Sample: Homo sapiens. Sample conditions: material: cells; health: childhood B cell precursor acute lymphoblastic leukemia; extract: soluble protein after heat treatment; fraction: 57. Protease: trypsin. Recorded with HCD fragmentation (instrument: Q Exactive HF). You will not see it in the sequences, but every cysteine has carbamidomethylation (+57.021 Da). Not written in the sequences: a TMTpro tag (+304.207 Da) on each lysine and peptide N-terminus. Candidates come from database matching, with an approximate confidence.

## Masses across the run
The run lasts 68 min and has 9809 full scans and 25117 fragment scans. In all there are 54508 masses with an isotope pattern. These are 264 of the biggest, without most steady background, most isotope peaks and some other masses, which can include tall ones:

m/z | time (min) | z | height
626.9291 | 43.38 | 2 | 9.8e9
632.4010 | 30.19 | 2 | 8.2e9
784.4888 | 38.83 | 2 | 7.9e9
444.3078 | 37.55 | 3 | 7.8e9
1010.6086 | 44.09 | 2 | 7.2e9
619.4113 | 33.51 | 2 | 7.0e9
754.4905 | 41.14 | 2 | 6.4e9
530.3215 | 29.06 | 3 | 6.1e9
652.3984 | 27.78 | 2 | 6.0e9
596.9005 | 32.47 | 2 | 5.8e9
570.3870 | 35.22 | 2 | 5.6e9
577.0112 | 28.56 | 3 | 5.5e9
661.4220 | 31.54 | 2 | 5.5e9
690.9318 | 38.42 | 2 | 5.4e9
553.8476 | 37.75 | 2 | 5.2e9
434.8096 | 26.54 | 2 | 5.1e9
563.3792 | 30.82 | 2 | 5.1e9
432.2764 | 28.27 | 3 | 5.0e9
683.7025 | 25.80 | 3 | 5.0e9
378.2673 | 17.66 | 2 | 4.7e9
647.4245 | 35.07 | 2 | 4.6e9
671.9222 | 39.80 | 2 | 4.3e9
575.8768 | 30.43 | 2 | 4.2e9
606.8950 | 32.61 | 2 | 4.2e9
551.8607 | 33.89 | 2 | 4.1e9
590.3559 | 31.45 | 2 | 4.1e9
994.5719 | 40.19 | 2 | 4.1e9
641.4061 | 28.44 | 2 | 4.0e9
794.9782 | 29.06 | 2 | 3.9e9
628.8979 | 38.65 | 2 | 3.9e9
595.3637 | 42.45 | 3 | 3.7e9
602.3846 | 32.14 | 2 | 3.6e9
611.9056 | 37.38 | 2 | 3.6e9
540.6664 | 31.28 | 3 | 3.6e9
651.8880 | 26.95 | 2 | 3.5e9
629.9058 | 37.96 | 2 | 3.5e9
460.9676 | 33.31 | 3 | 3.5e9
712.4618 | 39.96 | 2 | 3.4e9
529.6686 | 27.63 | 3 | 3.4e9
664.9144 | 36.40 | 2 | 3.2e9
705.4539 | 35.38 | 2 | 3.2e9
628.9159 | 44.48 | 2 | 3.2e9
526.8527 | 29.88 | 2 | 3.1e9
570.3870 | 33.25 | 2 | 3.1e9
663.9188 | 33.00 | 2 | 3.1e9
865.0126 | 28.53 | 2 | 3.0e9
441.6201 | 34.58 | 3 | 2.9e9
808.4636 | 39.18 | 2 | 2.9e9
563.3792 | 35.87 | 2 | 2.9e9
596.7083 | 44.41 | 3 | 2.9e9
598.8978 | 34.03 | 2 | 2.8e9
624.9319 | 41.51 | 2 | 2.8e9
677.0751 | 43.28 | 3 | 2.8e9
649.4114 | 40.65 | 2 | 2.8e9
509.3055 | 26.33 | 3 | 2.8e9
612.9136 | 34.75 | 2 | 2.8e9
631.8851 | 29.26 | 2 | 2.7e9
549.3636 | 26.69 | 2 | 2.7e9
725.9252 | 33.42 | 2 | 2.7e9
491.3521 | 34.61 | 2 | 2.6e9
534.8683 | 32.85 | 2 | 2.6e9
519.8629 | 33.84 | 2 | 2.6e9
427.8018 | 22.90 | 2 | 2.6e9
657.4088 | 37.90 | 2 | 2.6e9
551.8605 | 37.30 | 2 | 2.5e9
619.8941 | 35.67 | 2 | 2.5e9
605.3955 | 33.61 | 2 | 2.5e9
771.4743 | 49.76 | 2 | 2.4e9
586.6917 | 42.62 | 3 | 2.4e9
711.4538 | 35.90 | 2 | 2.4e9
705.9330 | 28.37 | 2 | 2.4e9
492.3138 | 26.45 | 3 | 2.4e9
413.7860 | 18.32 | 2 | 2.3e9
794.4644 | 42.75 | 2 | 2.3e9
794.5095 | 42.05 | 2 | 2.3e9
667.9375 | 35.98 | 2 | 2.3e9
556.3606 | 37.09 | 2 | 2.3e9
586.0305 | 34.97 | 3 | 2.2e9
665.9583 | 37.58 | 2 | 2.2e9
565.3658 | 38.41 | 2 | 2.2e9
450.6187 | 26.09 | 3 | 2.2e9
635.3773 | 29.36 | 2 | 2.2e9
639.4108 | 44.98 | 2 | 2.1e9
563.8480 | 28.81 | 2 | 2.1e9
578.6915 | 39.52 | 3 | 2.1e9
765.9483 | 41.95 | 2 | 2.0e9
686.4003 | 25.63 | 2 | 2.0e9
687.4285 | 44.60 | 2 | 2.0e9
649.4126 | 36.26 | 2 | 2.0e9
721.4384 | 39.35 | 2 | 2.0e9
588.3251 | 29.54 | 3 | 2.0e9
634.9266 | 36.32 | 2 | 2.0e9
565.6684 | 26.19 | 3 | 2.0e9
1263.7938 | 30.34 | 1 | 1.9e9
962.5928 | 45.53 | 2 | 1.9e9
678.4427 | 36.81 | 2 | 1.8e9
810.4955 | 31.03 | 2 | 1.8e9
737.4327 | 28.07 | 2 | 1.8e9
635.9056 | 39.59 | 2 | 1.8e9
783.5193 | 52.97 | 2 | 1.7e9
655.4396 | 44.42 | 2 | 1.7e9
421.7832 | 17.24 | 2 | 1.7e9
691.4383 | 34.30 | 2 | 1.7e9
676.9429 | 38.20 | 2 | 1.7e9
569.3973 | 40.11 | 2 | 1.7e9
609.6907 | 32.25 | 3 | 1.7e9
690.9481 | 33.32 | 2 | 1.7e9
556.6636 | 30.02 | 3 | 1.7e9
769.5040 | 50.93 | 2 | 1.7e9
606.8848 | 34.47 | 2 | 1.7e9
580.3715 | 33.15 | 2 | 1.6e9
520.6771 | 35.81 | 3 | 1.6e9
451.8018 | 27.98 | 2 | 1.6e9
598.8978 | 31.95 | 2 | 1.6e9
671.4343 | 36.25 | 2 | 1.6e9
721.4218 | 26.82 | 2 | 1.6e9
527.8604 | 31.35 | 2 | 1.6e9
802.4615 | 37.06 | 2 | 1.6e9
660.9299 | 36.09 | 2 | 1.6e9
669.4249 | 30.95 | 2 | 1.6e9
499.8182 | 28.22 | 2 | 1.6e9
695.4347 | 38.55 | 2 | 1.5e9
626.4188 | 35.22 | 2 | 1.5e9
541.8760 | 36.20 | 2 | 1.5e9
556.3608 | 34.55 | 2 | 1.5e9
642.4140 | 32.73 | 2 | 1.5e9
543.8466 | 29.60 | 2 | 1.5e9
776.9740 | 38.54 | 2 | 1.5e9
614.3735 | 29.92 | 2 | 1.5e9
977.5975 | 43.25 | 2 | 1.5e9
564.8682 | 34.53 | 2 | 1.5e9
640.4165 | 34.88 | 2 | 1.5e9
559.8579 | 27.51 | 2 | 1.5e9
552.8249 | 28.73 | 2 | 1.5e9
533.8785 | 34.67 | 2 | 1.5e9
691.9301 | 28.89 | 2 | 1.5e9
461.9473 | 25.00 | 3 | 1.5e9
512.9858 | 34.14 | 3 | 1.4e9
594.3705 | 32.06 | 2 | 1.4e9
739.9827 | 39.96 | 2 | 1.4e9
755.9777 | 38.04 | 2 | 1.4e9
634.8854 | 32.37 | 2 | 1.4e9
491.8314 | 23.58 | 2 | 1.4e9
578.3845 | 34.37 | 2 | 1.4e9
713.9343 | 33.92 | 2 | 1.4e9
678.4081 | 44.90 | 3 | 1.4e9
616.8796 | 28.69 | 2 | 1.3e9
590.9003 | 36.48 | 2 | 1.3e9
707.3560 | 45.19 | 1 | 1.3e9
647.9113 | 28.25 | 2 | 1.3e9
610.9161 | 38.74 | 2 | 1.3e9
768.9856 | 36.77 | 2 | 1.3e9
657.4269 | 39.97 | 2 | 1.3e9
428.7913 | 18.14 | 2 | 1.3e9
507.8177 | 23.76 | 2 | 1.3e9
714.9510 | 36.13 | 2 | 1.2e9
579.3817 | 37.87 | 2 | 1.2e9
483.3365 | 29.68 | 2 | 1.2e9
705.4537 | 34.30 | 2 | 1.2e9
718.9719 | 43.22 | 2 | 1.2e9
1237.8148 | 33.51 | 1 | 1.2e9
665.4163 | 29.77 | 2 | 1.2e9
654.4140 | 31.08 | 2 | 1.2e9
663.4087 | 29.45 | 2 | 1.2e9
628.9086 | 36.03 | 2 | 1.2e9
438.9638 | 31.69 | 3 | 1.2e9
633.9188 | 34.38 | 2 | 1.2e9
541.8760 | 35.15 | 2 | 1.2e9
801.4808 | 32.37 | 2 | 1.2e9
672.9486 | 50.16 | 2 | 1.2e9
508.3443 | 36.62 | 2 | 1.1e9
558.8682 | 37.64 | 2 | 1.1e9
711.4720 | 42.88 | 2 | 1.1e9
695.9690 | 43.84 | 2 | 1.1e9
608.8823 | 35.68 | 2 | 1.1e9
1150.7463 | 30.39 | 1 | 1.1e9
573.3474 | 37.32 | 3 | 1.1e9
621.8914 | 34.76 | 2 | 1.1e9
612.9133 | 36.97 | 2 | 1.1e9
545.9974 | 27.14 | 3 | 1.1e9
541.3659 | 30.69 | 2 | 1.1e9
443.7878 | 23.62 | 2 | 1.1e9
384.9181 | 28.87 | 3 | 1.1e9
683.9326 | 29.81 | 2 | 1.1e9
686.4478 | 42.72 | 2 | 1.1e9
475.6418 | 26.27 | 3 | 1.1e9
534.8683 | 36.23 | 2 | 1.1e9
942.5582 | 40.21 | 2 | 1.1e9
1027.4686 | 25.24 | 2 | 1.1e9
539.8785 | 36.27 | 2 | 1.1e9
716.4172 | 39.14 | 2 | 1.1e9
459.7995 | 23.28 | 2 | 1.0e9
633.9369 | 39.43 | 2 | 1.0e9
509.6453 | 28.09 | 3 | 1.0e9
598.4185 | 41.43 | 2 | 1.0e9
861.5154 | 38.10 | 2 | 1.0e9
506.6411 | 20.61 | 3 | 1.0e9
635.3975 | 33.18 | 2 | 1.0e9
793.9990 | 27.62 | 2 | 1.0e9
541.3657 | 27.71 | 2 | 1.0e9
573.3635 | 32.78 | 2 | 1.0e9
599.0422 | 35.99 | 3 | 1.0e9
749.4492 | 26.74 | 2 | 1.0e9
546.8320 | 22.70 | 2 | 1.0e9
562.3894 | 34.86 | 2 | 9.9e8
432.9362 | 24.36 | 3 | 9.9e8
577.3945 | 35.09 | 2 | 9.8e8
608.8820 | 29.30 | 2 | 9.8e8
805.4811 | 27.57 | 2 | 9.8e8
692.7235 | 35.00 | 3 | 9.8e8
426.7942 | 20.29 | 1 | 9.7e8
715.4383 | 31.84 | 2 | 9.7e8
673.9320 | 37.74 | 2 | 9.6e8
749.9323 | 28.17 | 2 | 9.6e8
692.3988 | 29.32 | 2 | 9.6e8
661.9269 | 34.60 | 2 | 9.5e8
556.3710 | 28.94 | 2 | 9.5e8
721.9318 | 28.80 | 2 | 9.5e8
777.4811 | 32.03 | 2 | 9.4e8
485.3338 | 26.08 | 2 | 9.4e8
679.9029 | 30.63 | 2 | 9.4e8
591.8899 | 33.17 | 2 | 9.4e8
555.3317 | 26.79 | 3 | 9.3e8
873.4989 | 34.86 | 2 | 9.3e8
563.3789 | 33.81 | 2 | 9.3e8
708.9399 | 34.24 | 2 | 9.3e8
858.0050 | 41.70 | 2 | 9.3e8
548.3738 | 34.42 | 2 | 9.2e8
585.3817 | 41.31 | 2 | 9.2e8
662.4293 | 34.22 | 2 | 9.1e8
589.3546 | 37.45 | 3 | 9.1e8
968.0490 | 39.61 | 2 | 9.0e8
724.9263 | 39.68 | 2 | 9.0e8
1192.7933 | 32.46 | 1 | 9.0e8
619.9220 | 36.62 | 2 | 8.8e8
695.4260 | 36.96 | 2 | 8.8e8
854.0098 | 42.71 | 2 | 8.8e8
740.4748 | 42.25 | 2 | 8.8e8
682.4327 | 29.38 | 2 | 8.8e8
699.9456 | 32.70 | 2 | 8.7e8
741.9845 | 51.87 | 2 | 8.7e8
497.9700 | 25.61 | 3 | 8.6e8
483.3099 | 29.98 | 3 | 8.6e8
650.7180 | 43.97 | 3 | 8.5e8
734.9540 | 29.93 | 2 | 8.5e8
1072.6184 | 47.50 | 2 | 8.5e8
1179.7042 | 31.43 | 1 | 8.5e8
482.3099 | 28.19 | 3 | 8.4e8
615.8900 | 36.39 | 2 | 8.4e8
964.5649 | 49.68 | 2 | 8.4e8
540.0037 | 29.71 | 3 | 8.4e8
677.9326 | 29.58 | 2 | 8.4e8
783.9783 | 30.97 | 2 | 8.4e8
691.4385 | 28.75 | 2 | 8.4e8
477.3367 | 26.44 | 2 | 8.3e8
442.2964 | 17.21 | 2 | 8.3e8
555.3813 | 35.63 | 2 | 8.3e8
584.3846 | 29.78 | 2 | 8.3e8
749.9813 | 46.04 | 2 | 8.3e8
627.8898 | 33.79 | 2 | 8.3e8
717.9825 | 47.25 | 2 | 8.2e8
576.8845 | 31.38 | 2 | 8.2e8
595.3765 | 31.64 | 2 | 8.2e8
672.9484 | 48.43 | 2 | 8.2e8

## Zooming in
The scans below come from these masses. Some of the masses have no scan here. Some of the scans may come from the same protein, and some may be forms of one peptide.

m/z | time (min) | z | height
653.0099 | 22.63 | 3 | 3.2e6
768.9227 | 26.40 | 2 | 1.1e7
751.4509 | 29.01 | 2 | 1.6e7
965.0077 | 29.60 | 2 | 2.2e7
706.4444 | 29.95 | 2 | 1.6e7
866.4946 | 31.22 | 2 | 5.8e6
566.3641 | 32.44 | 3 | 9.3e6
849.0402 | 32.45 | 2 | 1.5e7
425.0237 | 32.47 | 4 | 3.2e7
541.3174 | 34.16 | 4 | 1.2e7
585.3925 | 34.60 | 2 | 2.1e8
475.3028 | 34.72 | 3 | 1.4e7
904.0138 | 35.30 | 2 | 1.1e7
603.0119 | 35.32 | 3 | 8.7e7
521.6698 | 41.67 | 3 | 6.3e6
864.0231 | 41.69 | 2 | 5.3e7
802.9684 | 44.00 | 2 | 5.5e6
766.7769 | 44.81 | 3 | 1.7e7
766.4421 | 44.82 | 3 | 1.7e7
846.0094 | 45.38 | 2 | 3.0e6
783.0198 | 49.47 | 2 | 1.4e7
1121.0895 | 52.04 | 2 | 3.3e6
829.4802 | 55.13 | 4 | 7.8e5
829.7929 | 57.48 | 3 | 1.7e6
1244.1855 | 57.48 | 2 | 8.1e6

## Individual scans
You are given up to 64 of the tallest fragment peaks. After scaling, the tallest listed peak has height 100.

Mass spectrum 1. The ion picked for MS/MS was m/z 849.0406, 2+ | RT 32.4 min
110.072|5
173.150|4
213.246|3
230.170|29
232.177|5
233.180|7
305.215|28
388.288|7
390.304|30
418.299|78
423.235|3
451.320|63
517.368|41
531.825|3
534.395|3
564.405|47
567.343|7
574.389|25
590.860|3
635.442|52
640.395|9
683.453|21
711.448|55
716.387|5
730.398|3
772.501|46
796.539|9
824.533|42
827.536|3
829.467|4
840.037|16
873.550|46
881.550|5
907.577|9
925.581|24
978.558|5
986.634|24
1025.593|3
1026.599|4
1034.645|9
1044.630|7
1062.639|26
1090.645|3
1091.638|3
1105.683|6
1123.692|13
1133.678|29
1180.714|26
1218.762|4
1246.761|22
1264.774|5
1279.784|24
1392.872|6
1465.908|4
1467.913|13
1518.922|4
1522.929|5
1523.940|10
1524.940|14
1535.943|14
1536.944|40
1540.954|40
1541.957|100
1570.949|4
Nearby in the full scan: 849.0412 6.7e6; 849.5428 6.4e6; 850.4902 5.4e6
Sequence: IVGHLTHALK
How sure: almost certain, 99%
Other possibilities: -
Source protein: Acetyl-CoA acetyltransferase, mitochondrial (ACAT1, P24752)
Annotation:
Imm-H: 110.072
cleaved tag: 305.215
a1: 390.304
b1: 418.299
internal-LTHA: 423.235
y1: 451.320
b2: 517.368
b7++: 531.825
y2: 564.405
b8++: 567.343
b3: 574.389
y8++: 590.860
y3: 635.442
y9++: 640.395
a4: 683.453
b4: 711.448
y4: 772.501
a5: 796.539
b5: 824.533
precursor-H2O++: 840.037
y5: 873.550
b6-H2O: 907.577
b6: 925.581
y6: 986.634
a7: 1034.645
b7-H2O: 1044.630
b7: 1062.639
y7-H2O: 1105.683
y7: 1123.692
b8: 1133.678
y8: 1180.714
a9: 1218.762
b9: 1246.761
y9: 1279.784

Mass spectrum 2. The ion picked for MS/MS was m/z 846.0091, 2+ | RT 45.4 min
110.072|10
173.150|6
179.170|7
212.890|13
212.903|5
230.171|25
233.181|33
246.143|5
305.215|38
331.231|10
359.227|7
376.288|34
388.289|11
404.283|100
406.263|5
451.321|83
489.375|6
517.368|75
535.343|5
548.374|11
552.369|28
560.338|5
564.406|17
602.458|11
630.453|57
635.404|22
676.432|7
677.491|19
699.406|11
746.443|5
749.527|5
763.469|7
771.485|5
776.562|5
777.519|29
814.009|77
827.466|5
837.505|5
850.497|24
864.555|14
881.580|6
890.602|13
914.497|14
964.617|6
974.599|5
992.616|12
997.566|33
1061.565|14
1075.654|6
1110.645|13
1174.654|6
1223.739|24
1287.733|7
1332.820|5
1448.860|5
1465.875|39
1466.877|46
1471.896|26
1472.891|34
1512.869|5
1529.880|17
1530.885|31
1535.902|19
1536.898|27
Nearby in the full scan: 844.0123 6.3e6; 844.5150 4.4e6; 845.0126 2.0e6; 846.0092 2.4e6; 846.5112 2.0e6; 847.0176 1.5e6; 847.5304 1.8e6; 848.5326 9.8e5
Sequence: VLIFSQM[Oxidation]TK
How sure: almost certain, 99%
Other possibilities: -
Source protein: Chromodomain-helicase-DNA-binding protein 4 (CHD4, Q14839) (or a close relative)
Annotation:
cleaved tag: 305.215
a1: 376.288
b1: 404.283
y1: 451.321
a2: 489.375
b2: 517.368
y2-NH3: 535.343
y2: 552.369
a3: 602.458
b3: 630.453
y3-CH4SO: 635.404
y3: 699.406
a4: 749.527
y4-CH4SO: 763.469
b4: 777.519
precursor-CH4SO++: 814.009
y4: 827.466
y5-CH4SO: 850.497
b5: 864.555
y5: 914.497
a6: 964.617
b6-H2O: 974.599
b6: 992.616
y6-CH4SO: 997.566
y6: 1061.565
b7-CH4SO: 1075.654
y7-CH4SO: 1110.645
y7: 1174.654
y8-CH4SO: 1223.739
y8: 1287.733

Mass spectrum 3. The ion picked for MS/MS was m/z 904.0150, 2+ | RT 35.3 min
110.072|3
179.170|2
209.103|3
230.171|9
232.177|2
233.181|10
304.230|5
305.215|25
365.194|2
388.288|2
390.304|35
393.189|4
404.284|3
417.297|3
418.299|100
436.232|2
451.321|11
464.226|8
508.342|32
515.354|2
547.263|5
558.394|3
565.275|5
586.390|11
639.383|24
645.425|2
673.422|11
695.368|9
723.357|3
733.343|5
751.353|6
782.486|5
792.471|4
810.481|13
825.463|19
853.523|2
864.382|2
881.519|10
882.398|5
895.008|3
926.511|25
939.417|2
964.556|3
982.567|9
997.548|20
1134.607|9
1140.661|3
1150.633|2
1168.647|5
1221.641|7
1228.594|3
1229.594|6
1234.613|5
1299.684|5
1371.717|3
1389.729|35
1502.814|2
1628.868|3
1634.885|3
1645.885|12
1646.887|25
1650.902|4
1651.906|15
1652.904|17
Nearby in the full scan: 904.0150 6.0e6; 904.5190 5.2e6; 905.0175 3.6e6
Sequence: LPASHATWMGK
How sure: almost certain, 99%
Other possibilities: -
Source protein: Xaa-Pro dipeptidase (PEPD, P12955)
Annotation:
Imm-H: 110.072
internal-HA: 209.103
cleaved tag: 305.215
a1: 390.304
internal-PASH: 393.189
b1: 418.299
y1: 451.321
internal-PASHA: 464.226
y2: 508.342
b2: 515.354
a3: 558.394
internal-PASHAT: 565.275
b3: 586.390
y3: 639.383
a4: 645.425
b4: 673.422
y10++: 695.368
a5: 782.486
b5-H2O: 792.471
b5: 810.481
y4: 825.463
a6: 853.523
b6: 881.519
precursor-H2O++: 895.008
y5: 926.511
b7-H2O: 964.556
b7: 982.567
y6: 997.548
y7: 1134.607
b8-H2O: 1150.633
b8: 1168.647
y8: 1221.641
b9: 1299.684
y10-H2O: 1371.717
y10: 1389.729

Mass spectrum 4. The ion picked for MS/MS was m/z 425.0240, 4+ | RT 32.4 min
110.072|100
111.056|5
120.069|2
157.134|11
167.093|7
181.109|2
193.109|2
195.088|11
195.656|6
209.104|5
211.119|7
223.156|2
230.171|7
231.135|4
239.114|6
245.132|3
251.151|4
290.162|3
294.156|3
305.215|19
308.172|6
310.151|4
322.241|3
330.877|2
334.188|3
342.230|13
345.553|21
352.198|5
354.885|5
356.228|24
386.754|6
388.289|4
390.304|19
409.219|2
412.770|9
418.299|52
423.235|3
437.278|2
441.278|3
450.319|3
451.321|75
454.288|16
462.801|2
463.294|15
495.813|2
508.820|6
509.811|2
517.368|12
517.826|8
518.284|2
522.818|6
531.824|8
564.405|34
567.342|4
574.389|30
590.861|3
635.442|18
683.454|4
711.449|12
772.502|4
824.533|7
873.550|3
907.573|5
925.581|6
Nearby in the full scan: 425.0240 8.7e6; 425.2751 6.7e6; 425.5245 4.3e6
The same neutral mass as scan 1, at another charge and at about the same time. Shared peaks include that scan's b7++, b8++, y1, y2, y3, y4, y5 and y8++.
Sequence: IVGHLTHALK
How sure: almost certain, 99%
Other possibilities: -
Source protein: Acetyl-CoA acetyltransferase, mitochondrial (ACAT1, P24752)
Annotation:
Imm-H: 110.072
internal-GH-CO: 167.093
internal-HA-CO: 181.109
internal-GH: 195.088
internal-HA: 209.104
internal-TH-CO: 211.119
internal-HL-CO: 223.156
internal-TH: 239.114
internal-HL: 251.151
internal-VGH: 294.156
cleaved tag: 305.215
internal-GHL: 308.172
internal-THA: 310.151
internal-HLT-H2O: 334.188
internal-HLT: 352.198
b7+++: 354.885
b4++: 356.228
y4++: 386.754
a1: 390.304
internal-GHLT: 409.219
b5++: 412.770
b1: 418.299
internal-LTHA: 423.235
y5++: 437.278
y1: 451.321
b6-H2O++: 454.288
b6++: 463.294
b2: 517.368
b7-H2O++: 522.818
b7++: 531.824
y2: 564.405
b8++: 567.342
b3: 574.389
y8++: 590.861
y3: 635.442
a4: 683.454
b4: 711.449
y4: 772.502
b5: 824.533
y5: 873.550
b6-H2O: 907.573
b6: 925.581

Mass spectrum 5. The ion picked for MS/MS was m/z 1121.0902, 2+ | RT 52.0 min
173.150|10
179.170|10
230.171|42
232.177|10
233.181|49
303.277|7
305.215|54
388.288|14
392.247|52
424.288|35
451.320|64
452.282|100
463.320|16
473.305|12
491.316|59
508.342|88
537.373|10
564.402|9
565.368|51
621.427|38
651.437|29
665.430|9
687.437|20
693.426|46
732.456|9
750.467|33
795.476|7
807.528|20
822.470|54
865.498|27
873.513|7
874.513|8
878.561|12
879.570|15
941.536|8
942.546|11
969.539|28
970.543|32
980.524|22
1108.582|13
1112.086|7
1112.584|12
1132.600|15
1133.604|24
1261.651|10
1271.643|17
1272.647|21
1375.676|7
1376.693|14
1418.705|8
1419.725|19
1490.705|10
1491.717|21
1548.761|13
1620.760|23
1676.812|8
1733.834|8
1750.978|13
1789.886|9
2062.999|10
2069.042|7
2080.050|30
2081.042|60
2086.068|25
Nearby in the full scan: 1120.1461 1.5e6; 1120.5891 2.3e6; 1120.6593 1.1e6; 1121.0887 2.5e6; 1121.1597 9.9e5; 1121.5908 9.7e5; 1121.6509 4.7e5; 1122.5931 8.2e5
Sequence: FLQEFYQDDELGK selected as M+1
How sure: more likely than not, 75%
Other possibilities: FLQEFYQ[Deamidated]DDELGK - less likely, 25%
Source protein: DNA replication licensing factor MCM7 (MCM7, P33993)
Annotation (top candidate):
cleaved tag: 305.215
a1: 424.288
y1: 451.320
b1: 452.282
y2-NH3: 491.316
y2: 508.342
a2: 537.373
b2: 565.368
y3: 621.427
a3: 665.430
b3: 693.426
y4-H2O: 732.456
y4: 750.467
b4: 822.470
y5: 865.498
b5: 969.539
b5 M+1: 970.543
y6: 980.524
y7: 1108.582
precursor-NH3++: 1112.086
precursor-NH3++ M+1: 1112.584
b6: 1132.600
b6 M+1: 1133.604
y8: 1271.643
y8 M+1: 1272.647
b8: 1375.676
y9: 1418.705
b9: 1490.705
b9 M+1: 1491.717

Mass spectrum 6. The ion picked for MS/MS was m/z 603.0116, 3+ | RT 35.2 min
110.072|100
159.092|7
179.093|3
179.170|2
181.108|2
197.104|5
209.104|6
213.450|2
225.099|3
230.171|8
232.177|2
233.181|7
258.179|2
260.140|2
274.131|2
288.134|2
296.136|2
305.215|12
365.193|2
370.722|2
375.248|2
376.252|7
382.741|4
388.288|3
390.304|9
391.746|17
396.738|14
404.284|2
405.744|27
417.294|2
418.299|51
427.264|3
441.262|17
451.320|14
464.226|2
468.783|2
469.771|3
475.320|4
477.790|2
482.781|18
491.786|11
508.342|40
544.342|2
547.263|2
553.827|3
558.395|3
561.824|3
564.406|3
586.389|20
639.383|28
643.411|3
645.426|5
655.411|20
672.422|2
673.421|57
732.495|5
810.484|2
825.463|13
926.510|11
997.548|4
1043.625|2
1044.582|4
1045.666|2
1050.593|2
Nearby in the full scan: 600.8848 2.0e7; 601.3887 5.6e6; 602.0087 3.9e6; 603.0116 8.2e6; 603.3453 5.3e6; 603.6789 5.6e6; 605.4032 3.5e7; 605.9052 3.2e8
The same neutral mass as scan 3, at another charge and at about the same time. Recurring here: that scan's b4, b5, y1, y2, y3, y4, y5 and y6.
Sequence: LPASHATWMGK
How sure: almost certain, 99%
Other possibilities: -
Source protein: Xaa-Pro dipeptidase (PEPD, P12955)
Annotation:
Imm-H: 110.072
Imm-W: 159.092
internal-HA-CO: 181.108
internal-SH-CO: 197.104
internal-HA: 209.104
internal-SH: 225.099
internal-TW-CO: 260.140
internal-TW: 288.134
internal-ASH: 296.136
cleaved tag: 305.215
a1: 390.304
b5-H2O++: 396.738
b5++: 405.744
b1: 418.299
b6++: 441.262
y1: 451.320
internal-PASHA: 464.226
b7-H2O++: 482.781
b7++: 491.786
y2: 508.342
a3: 558.395
b3: 586.389
y3: 639.383
a4: 645.426
b4-H2O: 655.411
b4: 673.421
b5: 810.484
y4: 825.463
y5: 926.510
y6: 997.548

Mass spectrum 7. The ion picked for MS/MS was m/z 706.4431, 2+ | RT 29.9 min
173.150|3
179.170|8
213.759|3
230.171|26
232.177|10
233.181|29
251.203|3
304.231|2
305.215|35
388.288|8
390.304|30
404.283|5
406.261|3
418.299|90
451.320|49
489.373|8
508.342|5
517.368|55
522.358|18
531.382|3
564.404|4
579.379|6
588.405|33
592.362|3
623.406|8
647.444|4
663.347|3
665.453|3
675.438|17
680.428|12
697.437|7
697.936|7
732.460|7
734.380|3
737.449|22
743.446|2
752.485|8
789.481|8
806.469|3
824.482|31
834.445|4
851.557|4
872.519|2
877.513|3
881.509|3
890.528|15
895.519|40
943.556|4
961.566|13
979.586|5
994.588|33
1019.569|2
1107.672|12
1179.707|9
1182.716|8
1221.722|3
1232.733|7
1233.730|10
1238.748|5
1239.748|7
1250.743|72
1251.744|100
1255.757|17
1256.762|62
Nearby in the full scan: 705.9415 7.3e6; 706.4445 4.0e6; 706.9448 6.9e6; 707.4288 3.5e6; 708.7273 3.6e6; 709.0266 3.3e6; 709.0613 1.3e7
Sequence: LVASGGTAK
How sure: almost certain, 99%
Other possibilities: -
Source protein: Bifunctional purine biosynthesis protein ATIC (ATIC, P31939)
Annotation:
cleaved tag: 305.215
a1: 390.304
b1: 418.299
y1: 451.320
a2: 489.373
b2: 517.368
y2: 522.358
b3: 588.405
y3: 623.406
a4: 647.444
b4: 675.438
y4: 680.428
precursor-H2O++: 697.437
precursor-NH3++: 697.936
b5: 732.460
y5: 737.449
b6: 789.481
y6-H2O: 806.469
y6: 824.482
b7-H2O: 872.519
y7-H2O: 877.513
b7: 890.528
y7: 895.519
b8-H2O: 943.556
b8: 961.566
y8: 994.588

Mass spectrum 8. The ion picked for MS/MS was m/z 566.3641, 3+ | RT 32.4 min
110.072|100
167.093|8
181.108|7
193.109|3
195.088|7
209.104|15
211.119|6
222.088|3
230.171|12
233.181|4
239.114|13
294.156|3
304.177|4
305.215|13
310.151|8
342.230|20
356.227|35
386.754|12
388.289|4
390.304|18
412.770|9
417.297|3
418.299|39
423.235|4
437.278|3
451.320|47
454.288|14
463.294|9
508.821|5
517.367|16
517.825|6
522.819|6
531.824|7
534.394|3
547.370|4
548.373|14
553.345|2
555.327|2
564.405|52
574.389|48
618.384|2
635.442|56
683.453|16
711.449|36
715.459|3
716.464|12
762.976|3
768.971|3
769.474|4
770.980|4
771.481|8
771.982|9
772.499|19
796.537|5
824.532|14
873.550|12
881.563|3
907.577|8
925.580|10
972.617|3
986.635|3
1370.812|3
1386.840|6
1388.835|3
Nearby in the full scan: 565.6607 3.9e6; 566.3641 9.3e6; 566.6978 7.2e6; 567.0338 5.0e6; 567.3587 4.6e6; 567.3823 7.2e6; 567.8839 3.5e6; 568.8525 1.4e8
Same neutral mass as scan 4, in a different charge state and at about the same time. Recurring here: that scan's b7++, y1, y2, y3, y4, y4++, y5 and y5++.
Sequence: IVGHLTHALK
How sure: almost certain, 99%
Other possibilities: -
Source protein: Acetyl-CoA acetyltransferase, mitochondrial (ACAT1, P24752)
Annotation:
Imm-H: 110.072
internal-GH-CO: 167.093
internal-HA-CO: 181.108
internal-GH: 195.088
internal-HA: 209.104
internal-TH-CO: 211.119
internal-TH: 239.114
internal-VGH: 294.156
cleaved tag: 305.215
internal-THA: 310.151
b4++: 356.227
y4++: 386.754
a1: 390.304
b5++: 412.770
b1: 418.299
internal-LTHA: 423.235
y5++: 437.278
y1: 451.320
b6-H2O++: 454.288
b6++: 463.294
b2: 517.367
b7-H2O++: 522.819
b7++: 531.824
y7-H2O++: 553.345
y2: 564.405
b3: 574.389
y3: 635.442
a4: 683.453
b4: 711.449
y4: 772.499
a5: 796.537
b5: 824.532
y5: 873.550
b6-H2O: 907.577
b6: 925.580
y6: 986.635

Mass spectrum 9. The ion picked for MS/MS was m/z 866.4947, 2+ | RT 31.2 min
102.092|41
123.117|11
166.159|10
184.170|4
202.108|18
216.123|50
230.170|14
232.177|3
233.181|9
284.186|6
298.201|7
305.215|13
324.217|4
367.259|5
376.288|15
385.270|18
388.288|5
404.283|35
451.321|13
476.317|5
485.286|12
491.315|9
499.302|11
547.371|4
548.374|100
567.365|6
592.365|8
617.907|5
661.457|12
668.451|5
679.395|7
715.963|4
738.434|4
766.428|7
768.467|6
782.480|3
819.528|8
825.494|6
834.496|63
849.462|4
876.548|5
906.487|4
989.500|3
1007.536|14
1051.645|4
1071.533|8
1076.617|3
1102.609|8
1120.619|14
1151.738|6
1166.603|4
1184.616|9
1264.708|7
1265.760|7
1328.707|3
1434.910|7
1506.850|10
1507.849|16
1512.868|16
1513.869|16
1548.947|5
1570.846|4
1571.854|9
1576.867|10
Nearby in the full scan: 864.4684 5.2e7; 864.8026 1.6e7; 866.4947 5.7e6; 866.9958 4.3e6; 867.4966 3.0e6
Sequence: VSTSSM[Oxidation]GTLPK
How sure: almost certain, 99%
Other possibilities: -
Source protein: Hydroxymethylglutaryl-CoA lyase, mitochondrial (HMGCL, P35914)
Annotation:
cleaved tag: 305.215
a1: 376.288
b1: 404.283
y1: 451.321
b2: 491.315
y2: 548.374
b3: 592.365
y3: 661.457
b4: 679.395
a5: 738.434
b5: 766.428
y5: 819.528
precursor-CH4SO++: 834.496
b6-CH4SO: 849.462
b7-CH4SO: 906.487
b8-CH4SO: 1007.536
b8: 1071.533
b9-CH4SO: 1120.619
b9-H2O: 1166.603
b9: 1184.616
y10-CH4SO: 1264.708
y10: 1328.707

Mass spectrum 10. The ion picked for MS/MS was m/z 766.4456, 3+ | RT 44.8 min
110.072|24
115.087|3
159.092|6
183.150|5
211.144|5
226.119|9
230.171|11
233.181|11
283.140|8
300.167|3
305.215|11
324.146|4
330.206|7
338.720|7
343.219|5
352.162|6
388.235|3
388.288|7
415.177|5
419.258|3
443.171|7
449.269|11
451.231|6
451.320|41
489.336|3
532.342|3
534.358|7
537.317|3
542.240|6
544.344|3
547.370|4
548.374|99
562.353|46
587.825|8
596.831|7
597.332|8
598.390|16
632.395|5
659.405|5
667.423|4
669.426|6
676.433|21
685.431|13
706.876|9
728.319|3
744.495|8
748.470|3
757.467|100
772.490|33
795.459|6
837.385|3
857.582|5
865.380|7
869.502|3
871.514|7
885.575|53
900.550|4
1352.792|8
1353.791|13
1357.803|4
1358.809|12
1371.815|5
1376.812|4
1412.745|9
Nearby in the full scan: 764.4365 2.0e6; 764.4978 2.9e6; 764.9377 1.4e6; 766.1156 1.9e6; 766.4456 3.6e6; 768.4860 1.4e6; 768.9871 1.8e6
Sequence: GSLPILPQGCVWHPK
How sure: almost certain, 99%
Other possibilities: -
Source protein: WD repeat and coiled-coil-containing protein (WDCP, Q9H6R7)
Annotation:
Imm-H: 110.072
Imm-W: 159.092
internal-LP-CO: 183.150
internal-LP: 211.144
internal-PQ: 226.119
internal-PQG: 283.140
cleaved tag: 305.215
internal-WH: 324.146
y3++: 343.219
internal-PQGC: 443.171
b2: 449.269
y1: 451.320
a3: 534.358
internal-PQGCV: 542.240
b3-H2O: 544.344
y2: 548.374
b3: 562.353
b4: 659.405
y3-H2O: 667.423
y3: 685.431
y9++: 706.876
internal-PQGCVW: 728.319
a5: 744.495
b5: 772.490
a6: 857.582
y4: 871.514
b6: 885.575
y9: 1412.745

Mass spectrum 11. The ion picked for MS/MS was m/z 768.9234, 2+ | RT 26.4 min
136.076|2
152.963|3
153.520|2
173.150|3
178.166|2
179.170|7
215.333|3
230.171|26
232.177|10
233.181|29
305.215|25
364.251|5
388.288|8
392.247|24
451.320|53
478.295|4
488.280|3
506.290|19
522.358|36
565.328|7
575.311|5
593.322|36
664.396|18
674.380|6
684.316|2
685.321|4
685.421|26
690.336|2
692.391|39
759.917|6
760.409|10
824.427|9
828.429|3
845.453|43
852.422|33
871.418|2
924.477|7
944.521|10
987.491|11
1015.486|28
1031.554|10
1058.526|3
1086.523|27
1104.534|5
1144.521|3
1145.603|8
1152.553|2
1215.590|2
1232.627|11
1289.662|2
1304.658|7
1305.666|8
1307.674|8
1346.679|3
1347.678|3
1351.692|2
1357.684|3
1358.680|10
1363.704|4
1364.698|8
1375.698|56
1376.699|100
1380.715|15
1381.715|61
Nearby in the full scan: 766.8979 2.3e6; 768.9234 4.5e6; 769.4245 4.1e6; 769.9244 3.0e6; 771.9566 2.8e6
Sequence: SNSVCYAK
How sure: almost certain, 99%
Other possibilities: -
Source protein: Bifunctional purine biosynthesis protein ATIC (ATIC, P31939)
Annotation:
Imm-Y: 136.076
cleaved tag: 305.215
a1: 364.251
b1: 392.247
y1: 451.320
a2: 478.295
b2-H2O: 488.280
b2: 506.290
y2: 522.358
a3: 565.328
b3-H2O: 575.311
b3: 593.322
a4: 664.396
b4-H2O: 674.380
y3: 685.421
b4: 692.391
precursor-H2O++: 759.917
precursor-NH3++: 760.409
a5: 824.427
y4-NH3: 828.429
y4: 845.453
b5: 852.422
y5: 944.521
a6: 987.491
b6: 1015.486
y6: 1031.554
a7: 1058.526
b7: 1086.523
y7: 1145.603

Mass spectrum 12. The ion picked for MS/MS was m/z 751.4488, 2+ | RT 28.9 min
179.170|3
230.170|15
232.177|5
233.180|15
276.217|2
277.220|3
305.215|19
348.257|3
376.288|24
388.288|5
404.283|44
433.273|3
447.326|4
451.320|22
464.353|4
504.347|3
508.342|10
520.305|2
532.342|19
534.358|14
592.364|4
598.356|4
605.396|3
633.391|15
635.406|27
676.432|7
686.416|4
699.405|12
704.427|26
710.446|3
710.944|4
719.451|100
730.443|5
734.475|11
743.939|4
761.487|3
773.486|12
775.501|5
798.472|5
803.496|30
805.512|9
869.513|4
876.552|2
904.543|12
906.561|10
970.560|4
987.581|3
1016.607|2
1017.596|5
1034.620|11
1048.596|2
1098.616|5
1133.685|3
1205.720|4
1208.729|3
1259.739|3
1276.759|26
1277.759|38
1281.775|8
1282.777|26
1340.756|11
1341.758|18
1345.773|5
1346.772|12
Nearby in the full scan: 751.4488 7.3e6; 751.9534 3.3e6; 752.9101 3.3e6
Sequence: VQTAVTM[Oxidation]K
How sure: almost certain, 99%
Other possibilities: -
Source protein: Charged multivesicular body protein 1a (CHMP1A, Q9HD42)
Annotation:
cleaved tag: 305.215
a1: 376.288
b1: 404.283
y1: 451.320
a2: 504.347
b2: 532.342
y2-CH4SO: 534.358
y2: 598.356
a3: 605.396
b3: 633.391
y3-CH4SO: 635.406
a4: 676.432
b4-H2O: 686.416
y3: 699.405
b4: 704.427
precursor-CH4SO++: 719.451
y4-CH4SO: 734.475
a5: 775.501
y4: 798.472
b5: 803.496
y5-CH4SO: 805.512
y5: 869.513
a6: 876.552
b6: 904.543
y6-CH4SO: 906.561
y6: 970.560
b7-CH4SO: 987.581
y7-CH4SO: 1034.620
y7: 1098.616

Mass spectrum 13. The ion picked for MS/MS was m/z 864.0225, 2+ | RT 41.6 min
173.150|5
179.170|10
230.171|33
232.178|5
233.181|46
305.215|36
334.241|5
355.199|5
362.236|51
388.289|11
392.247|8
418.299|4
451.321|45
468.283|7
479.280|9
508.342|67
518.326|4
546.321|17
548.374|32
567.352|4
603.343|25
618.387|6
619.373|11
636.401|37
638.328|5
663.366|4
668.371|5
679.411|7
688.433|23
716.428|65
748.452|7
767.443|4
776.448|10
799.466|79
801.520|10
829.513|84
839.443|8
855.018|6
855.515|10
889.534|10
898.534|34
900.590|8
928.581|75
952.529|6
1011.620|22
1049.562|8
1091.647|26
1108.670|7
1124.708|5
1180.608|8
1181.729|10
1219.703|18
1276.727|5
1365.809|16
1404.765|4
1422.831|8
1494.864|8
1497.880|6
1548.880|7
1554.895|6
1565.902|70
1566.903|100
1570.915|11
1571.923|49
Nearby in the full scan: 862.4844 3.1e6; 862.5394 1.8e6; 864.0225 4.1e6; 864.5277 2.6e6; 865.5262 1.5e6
Sequence: GPSGLLVYQGK
How sure: almost certain, 99%
Other possibilities: -
Source protein: NADH-cytochrome b5 reductase 3 (CYB5R3, P00387)
Annotation:
cleaved tag: 305.215
a1: 334.241
internal-PSGL: 355.199
b1: 362.236
y1: 451.321
internal-PSGLL: 468.283
y2: 508.342
a3: 518.326
b3: 546.321
internal-PSGLLV: 567.352
b4: 603.343
y3-H2O: 618.387
y3-NH3: 619.373
y3: 636.401
a5: 688.433
b5: 716.428
y4: 799.466
a6: 801.520
b6: 829.513
precursor-H2O++: 855.018
precursor-NH3++: 855.515
y5: 898.534
a7: 900.590
b7: 928.581
y6: 1011.620
b8: 1091.647
y7: 1124.708
y8: 1181.729
b9: 1219.703
b10: 1276.727
y10: 1365.809
Probable co-eluting peptide: SSPSIICMPK (2+, m/z 864.49): b2 479.280, y2 548.374, b4 663.366, y3 679.411, b5 776.448, y4 839.443, b6 889.534, y5 952.529, b7 1049.562, b8 1180.608

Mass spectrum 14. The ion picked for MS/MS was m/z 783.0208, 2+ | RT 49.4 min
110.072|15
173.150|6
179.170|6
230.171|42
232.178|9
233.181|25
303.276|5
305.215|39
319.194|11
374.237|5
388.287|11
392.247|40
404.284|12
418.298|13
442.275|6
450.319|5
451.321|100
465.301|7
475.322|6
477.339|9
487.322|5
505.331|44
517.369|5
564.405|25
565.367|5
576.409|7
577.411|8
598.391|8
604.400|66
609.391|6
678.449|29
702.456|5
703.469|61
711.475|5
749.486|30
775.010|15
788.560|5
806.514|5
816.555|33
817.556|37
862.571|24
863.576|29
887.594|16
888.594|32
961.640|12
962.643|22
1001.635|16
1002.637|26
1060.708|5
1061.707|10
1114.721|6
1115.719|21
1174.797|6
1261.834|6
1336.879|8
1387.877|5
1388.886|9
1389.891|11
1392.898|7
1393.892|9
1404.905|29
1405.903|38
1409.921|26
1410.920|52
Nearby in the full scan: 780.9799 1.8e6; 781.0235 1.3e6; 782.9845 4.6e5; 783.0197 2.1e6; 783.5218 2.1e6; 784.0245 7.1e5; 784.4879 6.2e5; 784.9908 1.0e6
Sequence: SLVVLANIK
How sure: almost certain, 99%
Other possibilities: -
Source protein: Acetyl-CoA acetyltransferase, mitochondrial (ACAT1, P24752)
Annotation:
cleaved tag: 305.215
b1: 392.247
y1: 451.321
a2: 477.339
b2-H2O: 487.322
b2: 505.331
y2: 564.405
a3: 576.409
b3: 604.400
y3: 678.449
b4: 703.469
y4: 749.486
a5: 788.560
b5: 816.555
y5: 862.571
b6: 887.594
y6: 961.640
b7: 1001.635
y7: 1060.708
b8: 1114.721

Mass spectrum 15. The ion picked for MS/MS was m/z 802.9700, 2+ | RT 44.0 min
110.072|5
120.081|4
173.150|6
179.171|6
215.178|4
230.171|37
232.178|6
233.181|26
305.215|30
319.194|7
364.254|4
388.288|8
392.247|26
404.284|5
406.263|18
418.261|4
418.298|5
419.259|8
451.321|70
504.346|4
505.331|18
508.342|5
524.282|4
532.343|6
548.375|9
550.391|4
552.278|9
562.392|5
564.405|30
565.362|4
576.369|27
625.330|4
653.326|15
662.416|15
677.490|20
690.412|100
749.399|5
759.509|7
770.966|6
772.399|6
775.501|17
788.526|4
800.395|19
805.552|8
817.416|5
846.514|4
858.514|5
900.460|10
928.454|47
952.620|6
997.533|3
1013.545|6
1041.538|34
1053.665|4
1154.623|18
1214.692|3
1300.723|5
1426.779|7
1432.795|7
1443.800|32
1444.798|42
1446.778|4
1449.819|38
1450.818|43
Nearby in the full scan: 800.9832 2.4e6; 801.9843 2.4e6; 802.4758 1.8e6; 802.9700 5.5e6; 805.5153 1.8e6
Sequence: SCTFQLLK
How sure: almost certain, 99%
Other possibilities: -
Source protein: Myotubularin-related protein 5 (SBF1, O95248)
Annotation:
Imm-F: 120.081
cleaved tag: 305.215
a1: 364.254
b1: 392.247
y1: 451.321
a2: 524.282
b2: 552.278
y2: 564.405
a3: 625.330
b3: 653.326
y3: 677.490
a4: 772.399
y4-NH3: 788.526
b4: 800.395
y4: 805.552
a5: 900.460
b5: 928.454
y5: 952.620
a6: 1013.545
b6: 1041.538
y6: 1053.665
b7: 1154.623

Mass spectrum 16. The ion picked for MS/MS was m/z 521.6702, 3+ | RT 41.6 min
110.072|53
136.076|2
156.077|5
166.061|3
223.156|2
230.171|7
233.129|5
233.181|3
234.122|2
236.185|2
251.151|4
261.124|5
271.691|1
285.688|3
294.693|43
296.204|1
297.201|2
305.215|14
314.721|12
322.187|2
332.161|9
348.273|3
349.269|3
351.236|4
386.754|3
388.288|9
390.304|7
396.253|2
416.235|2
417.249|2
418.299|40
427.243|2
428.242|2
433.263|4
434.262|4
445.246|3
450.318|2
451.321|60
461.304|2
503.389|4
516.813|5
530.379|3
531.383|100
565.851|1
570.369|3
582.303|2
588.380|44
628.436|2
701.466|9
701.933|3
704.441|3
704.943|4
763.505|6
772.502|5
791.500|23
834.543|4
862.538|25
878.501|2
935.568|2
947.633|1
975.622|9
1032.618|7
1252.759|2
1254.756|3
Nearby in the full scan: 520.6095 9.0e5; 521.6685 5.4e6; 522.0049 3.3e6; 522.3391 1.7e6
Sequence: LLPYALHK
How sure: almost certain, 99%
Other possibilities: -
Source protein: Muskelin (MKLN1, Q9UL63)
Annotation:
Imm-H: 110.072
Imm-Y: 136.076
internal-LH-CO: 223.156
internal-PY-CO: 233.129
internal-LH: 251.151
internal-PY: 261.124
y2++: 294.693
cleaved tag: 305.215
internal-ALH: 322.187
internal-PYA: 332.161
y3++: 351.236
y4++: 386.754
a1: 390.304
b1: 418.299
internal-LPYA: 445.246
y1: 451.321
a2: 503.389
y6++: 516.813
b2: 531.383
y2-H2O: 570.369
internal-PYALH: 582.303
y2: 588.380
b3: 628.436
y3: 701.466
a4: 763.505
y4: 772.502
b4: 791.500
a5: 834.543
b5: 862.538
y5: 935.568
a6: 947.633
b6: 975.622
y6: 1032.618

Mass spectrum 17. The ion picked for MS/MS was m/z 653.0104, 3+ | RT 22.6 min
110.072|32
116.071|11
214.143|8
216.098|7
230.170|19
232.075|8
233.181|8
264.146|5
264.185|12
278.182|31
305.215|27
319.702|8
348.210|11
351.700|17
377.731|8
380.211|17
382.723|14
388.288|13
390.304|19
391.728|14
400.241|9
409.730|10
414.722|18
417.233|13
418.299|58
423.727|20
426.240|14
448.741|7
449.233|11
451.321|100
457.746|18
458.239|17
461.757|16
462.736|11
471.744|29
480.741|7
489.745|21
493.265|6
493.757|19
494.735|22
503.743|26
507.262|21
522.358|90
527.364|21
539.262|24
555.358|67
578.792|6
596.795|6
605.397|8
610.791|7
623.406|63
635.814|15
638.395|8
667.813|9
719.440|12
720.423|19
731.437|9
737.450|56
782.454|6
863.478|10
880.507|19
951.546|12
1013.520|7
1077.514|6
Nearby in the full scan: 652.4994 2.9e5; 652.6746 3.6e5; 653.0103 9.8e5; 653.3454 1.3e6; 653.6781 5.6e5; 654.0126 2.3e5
Sequence: IHM[Oxidation]GSCAE[Methyl]NTAK
How sure: highly likely, 90%
Other possibilities: -
Source protein: Acetyl-CoA acetyltransferase, mitochondrial (ACAT1, P24752)
Annotation:
Imm-H: 110.072
internal-NT: 216.098
internal-CA: 232.075
b2++: 278.182
cleaved tag: 305.215
b3++: 351.700
b4++: 380.211
a1: 390.304
b5-H2O++: 414.722
b1: 418.299
b5++: 423.727
y1: 451.321
b6-H2O++: 494.735
b6++: 503.743
y2: 522.358
a2: 527.364
b7++: 539.262
b2: 555.358
y3-H2O: 605.397
b8++: 610.791
y3: 623.406
b3-CH4SO: 638.395
b9++: 667.813
y4-H2O: 719.440
y4-NH3: 720.423
y4: 737.450
b5-CH4SO: 782.454
y5-NH3: 863.478
y5: 880.507
y6: 951.546
b7-CH4SO: 1013.520
b7: 1077.514

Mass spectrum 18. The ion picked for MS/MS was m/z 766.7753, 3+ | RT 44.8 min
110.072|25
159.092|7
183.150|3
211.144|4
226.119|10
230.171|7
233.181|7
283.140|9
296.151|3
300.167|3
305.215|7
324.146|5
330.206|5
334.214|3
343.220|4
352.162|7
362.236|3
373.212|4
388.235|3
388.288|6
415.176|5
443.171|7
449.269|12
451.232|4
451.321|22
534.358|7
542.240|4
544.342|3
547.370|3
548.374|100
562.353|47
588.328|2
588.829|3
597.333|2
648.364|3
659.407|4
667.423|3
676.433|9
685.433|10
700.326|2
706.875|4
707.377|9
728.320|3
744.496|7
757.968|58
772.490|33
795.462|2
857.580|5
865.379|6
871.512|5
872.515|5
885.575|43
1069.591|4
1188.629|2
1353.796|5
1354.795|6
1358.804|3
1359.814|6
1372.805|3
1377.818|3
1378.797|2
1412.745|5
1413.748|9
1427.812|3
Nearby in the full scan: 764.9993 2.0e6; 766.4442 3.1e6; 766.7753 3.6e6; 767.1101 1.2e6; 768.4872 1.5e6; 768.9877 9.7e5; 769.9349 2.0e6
Sequence: GSLPILPQGCVWHPK selected as M+1
How sure: highly likely, 90%
Other possibilities: -
Source protein: WD repeat and coiled-coil-containing protein (WDCP, Q9H6R7)
Annotation:
Imm-H: 110.072
Imm-W: 159.092
internal-LP-CO: 183.150
internal-LP: 211.144
internal-PQ: 226.119
internal-PQG: 283.140
internal-WH-CO: 296.151
cleaved tag: 305.215
internal-WH: 324.146
y3++: 343.220
b1: 362.236
internal-PQGC: 443.171
b2: 449.269
y1: 451.321
a3: 534.358
internal-PQGCV: 542.240
b3-H2O: 544.342
y2: 548.374
b3: 562.353
b4: 659.407
y3-H2O: 667.423
y3: 685.433
y9++: 706.875
y9++ M+1: 707.377
internal-PQGCVW: 728.320
a5: 744.496
b5: 772.490
a6: 857.580
y4: 871.512
y4 M+1: 872.515
b6: 885.575
y9: 1412.745
y9 M+1: 1413.748

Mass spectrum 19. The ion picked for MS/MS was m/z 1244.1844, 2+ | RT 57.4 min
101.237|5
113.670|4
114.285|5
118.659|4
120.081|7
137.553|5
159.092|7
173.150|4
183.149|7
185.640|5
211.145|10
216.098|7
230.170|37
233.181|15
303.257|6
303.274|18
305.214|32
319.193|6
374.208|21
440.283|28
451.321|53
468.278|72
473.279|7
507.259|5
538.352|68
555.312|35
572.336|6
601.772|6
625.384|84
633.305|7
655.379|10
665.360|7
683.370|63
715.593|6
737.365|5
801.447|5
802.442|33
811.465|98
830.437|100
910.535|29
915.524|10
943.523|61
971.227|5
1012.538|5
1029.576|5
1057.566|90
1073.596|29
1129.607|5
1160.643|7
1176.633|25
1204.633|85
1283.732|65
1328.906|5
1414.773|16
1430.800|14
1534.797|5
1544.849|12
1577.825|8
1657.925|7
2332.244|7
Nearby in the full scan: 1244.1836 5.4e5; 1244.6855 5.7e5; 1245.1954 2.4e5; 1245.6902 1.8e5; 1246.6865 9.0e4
Sequence: YSQFINFPIYVWSSK
How sure: almost certain, 99%
Other possibilities: -
Source protein: Endoplasmin (HSP90B1, P14625)
Annotation:
Imm-F: 120.081
Imm-W: 159.092
internal-PI-CO: 183.149
internal-PI: 211.145
internal-SQ: 216.098
cleaved tag: 305.214
internal-PIY: 374.208
a1: 440.283
y1: 451.321
b1: 468.278
internal-PIYV: 473.279
y2: 538.352
b2: 555.312
y3: 625.384
a3: 655.379
b3-H2O: 665.360
b3: 683.370
a4: 802.442
y4: 811.465
b4: 830.437
y5: 910.535
a5: 915.524
b5: 943.523
a6: 1029.576
b6: 1057.566
y6: 1073.596
a7: 1176.633
b7: 1204.633
y8: 1283.732
b9: 1414.773
y9: 1430.800
y10: 1544.849
b10: 1577.825
y11: 1657.925

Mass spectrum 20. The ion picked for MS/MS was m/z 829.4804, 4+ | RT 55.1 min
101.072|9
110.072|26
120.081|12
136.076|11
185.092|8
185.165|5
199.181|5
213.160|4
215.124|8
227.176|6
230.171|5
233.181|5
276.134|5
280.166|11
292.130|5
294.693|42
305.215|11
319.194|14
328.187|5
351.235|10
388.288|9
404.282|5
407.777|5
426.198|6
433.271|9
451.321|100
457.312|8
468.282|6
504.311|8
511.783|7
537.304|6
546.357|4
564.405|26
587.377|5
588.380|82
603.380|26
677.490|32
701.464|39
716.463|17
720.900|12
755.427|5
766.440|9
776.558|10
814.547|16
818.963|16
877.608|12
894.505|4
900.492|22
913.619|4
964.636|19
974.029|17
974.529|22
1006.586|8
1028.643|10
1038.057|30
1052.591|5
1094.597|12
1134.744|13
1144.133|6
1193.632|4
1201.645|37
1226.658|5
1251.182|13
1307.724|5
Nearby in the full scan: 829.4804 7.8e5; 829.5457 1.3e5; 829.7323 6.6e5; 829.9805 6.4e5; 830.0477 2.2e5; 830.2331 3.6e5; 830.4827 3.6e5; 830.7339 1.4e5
Sequence: QAVYQQVYRPVYFQLVDVLLHK
How sure: almost certain, 99%
Other possibilities: -
Source protein: Importin-13 (IPO13, O94829)
Annotation:
Imm-Q: 101.072
Imm-H: 110.072
Imm-F: 120.081
Imm-Y: 136.076
internal-LV-CO: 185.165
internal-LL-CO: 199.181
internal-LV: 213.160
internal-LL: 227.176
internal-FQ: 276.134
internal-YQ: 292.130
y2++: 294.693
cleaved tag: 305.215
internal-LVD: 328.187
y3++: 351.235
y4++: 407.777
b1: 433.271
y1: 451.321
y5++: 457.312
b2: 504.311
y2: 588.380
b3: 603.380
y3: 701.464
b9++: 720.900
b4: 766.440
y4: 814.547
b11++: 818.963
b5: 894.505
b12++: 900.492
y5: 913.619
b13++: 974.029
b13++ M+1: 974.529
y6: 1028.643
b14++: 1038.057
b15++: 1094.597
b16++: 1144.133
b17++: 1201.645
b18++: 1251.182
b19++: 1307.724

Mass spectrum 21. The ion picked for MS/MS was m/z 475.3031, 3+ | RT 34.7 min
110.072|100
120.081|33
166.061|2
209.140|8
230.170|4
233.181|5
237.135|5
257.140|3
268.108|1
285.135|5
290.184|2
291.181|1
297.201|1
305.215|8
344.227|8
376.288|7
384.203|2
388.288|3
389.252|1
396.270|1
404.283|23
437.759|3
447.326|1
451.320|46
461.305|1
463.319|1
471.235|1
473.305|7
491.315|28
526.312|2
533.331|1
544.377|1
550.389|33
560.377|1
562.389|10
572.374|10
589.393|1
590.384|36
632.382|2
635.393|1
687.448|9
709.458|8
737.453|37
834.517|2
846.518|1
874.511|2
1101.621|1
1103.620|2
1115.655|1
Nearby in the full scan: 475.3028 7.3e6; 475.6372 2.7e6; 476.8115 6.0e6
Sequence: VSVFHVK
How sure: almost certain, 99%
Other possibilities: -
Source protein: RNA polymerase II elongation factor ELL (ELL, P55199)
Annotation:
Imm-H: 110.072
Imm-F: 120.081
internal-HV-CO: 209.140
internal-HV: 237.135
internal-FH-CO: 257.140
internal-FH: 285.135
cleaved tag: 305.215
y3++: 344.227
a1: 376.288
internal-VFH: 384.203
b1: 404.283
b5++: 437.759
y1: 451.320
a2: 463.319
internal-SVFH: 471.235
b2-H2O: 473.305
b2: 491.315
y2: 550.389
a3: 562.389
b3-H2O: 572.374
b3: 590.384
y3: 687.448
a4: 709.458
b4: 737.453
y4: 834.517
a5: 846.518
b5: 874.511

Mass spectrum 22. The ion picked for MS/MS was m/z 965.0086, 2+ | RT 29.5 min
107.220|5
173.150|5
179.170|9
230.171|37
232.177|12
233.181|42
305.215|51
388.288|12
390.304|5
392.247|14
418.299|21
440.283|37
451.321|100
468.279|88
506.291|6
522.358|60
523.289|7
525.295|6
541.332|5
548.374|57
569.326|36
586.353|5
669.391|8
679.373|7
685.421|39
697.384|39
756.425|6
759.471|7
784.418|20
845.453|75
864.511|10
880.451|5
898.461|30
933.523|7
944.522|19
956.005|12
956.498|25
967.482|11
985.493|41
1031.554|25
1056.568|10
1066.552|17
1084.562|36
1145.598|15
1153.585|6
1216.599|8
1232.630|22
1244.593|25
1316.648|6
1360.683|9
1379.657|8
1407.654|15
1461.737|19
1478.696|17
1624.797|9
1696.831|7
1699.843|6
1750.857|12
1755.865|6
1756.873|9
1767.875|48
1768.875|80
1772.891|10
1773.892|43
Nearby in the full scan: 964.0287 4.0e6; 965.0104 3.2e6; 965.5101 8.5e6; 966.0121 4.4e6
Against scan 11, this peptide measures about 392.17 Da heavier. Shared peaks include that scan's y1, y2, y3, y4, y5, y6 and y7. Shifted by that mass: scan 11's b1 to 784.418 (b4 here), b2 to 898.461 (b5 here), b3 to 985.493 (b6 here), b4 to 1084.562 (b7 here), b5 to 1244.593 (b8 here).
Sequence: YTQSNSVCYAK
How sure: almost certain, 99%
Other possibilities: -
Source protein: Bifunctional purine biosynthesis protein ATIC (ATIC, P31939)
Annotation:
cleaved tag: 305.215
a1: 440.283
y1: 451.321
b1: 468.279
y2: 522.358
a2: 541.332
b2: 569.326
a3: 669.391
b3-H2O: 679.373
y3: 685.421
b3: 697.384
a4: 756.425
b4: 784.418
y4: 845.453
b5-H2O: 880.451
b5: 898.461
y5: 944.522
precursor-H2O++: 956.005
precursor-NH3++: 956.498
b6-H2O: 967.482
b6: 985.493
y6: 1031.554
a7: 1056.568
b7-H2O: 1066.552
b7: 1084.562
y7: 1145.598
a8: 1216.599
y8: 1232.630
b8: 1244.593
y9: 1360.683
a9: 1379.657
b9: 1407.654
y10: 1461.737
b10: 1478.696

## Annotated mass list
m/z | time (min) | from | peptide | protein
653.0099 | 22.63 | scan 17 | IHM[Oxidation]GSCAE[Methyl]NTAK | ACAT1
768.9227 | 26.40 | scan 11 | SNSVCYAK | ATIC
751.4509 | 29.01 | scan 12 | VQTAVTM[Oxidation]K | CHMP1A
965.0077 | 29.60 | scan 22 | YTQSNSVCYAK | ATIC
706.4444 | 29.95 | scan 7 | LVASGGTAK | ATIC
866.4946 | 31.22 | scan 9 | VSTSSM[Oxidation]GTLPK | HMGCL
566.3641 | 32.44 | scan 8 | IVGHLTHALK | ACAT1
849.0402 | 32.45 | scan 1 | IVGHLTHALK | ACAT1
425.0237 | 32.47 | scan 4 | IVGHLTHALK | ACAT1
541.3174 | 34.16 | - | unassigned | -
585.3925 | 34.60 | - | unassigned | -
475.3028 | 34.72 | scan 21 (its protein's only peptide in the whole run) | VSVFHVK | ELL (rests on one peptide)
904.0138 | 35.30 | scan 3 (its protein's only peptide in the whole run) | LPASHATWMGK | PEPD (rests on one peptide)
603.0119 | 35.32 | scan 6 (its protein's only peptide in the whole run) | LPASHATWMGK | PEPD (rests on one peptide)
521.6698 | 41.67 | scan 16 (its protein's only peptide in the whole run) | LLPYALHK | MKLN1 (rests on one peptide)
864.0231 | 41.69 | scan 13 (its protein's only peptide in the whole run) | GPSGLLVYQGK | CYB5R3 (rests on one peptide)
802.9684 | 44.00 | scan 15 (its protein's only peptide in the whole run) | SCTFQLLK | SBF1 (rests on one peptide)
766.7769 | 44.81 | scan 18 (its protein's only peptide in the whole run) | GSLPILPQGCVWHPK selected as M+1 | WDCP (rests on one peptide)
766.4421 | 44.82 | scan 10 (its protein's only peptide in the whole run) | GSLPILPQGCVWHPK | WDCP (rests on one peptide)
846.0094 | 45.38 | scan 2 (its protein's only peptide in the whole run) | VLIFSQM[Oxidation]TK | CHD4 (or a close relative) (rests on one peptide)
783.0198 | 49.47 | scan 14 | SLVVLANIK | ACAT1
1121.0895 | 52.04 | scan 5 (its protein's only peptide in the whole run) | FLQEFYQDDELGK selected as M+1 (uncertain) | MCM7 (rests on one peptide)
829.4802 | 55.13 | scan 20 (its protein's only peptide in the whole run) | QAVYQQVYRPVYFQLVDVLLHK | IPO13 (rests on one peptide)
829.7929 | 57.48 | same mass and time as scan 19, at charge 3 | YSQFINFPIYVWSSK | HSP90B1
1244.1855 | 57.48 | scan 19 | YSQFINFPIYVWSSK | HSP90B1

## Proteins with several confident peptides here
- Scans 1, 4, 8, 14 and 17: 3 peptides of Acetyl-CoA acetyltransferase, mitochondrial (ACAT1, P24752). These scans cover residues 191-202, 357-365 and 394-403 of its 427 residues.
- Scans 7, 11 and 22: 3 peptides of Bifunctional purine biosynthesis protein ATIC (ATIC, P31939). These scans cover residues 31-39 and 427-437 of its 592 residues.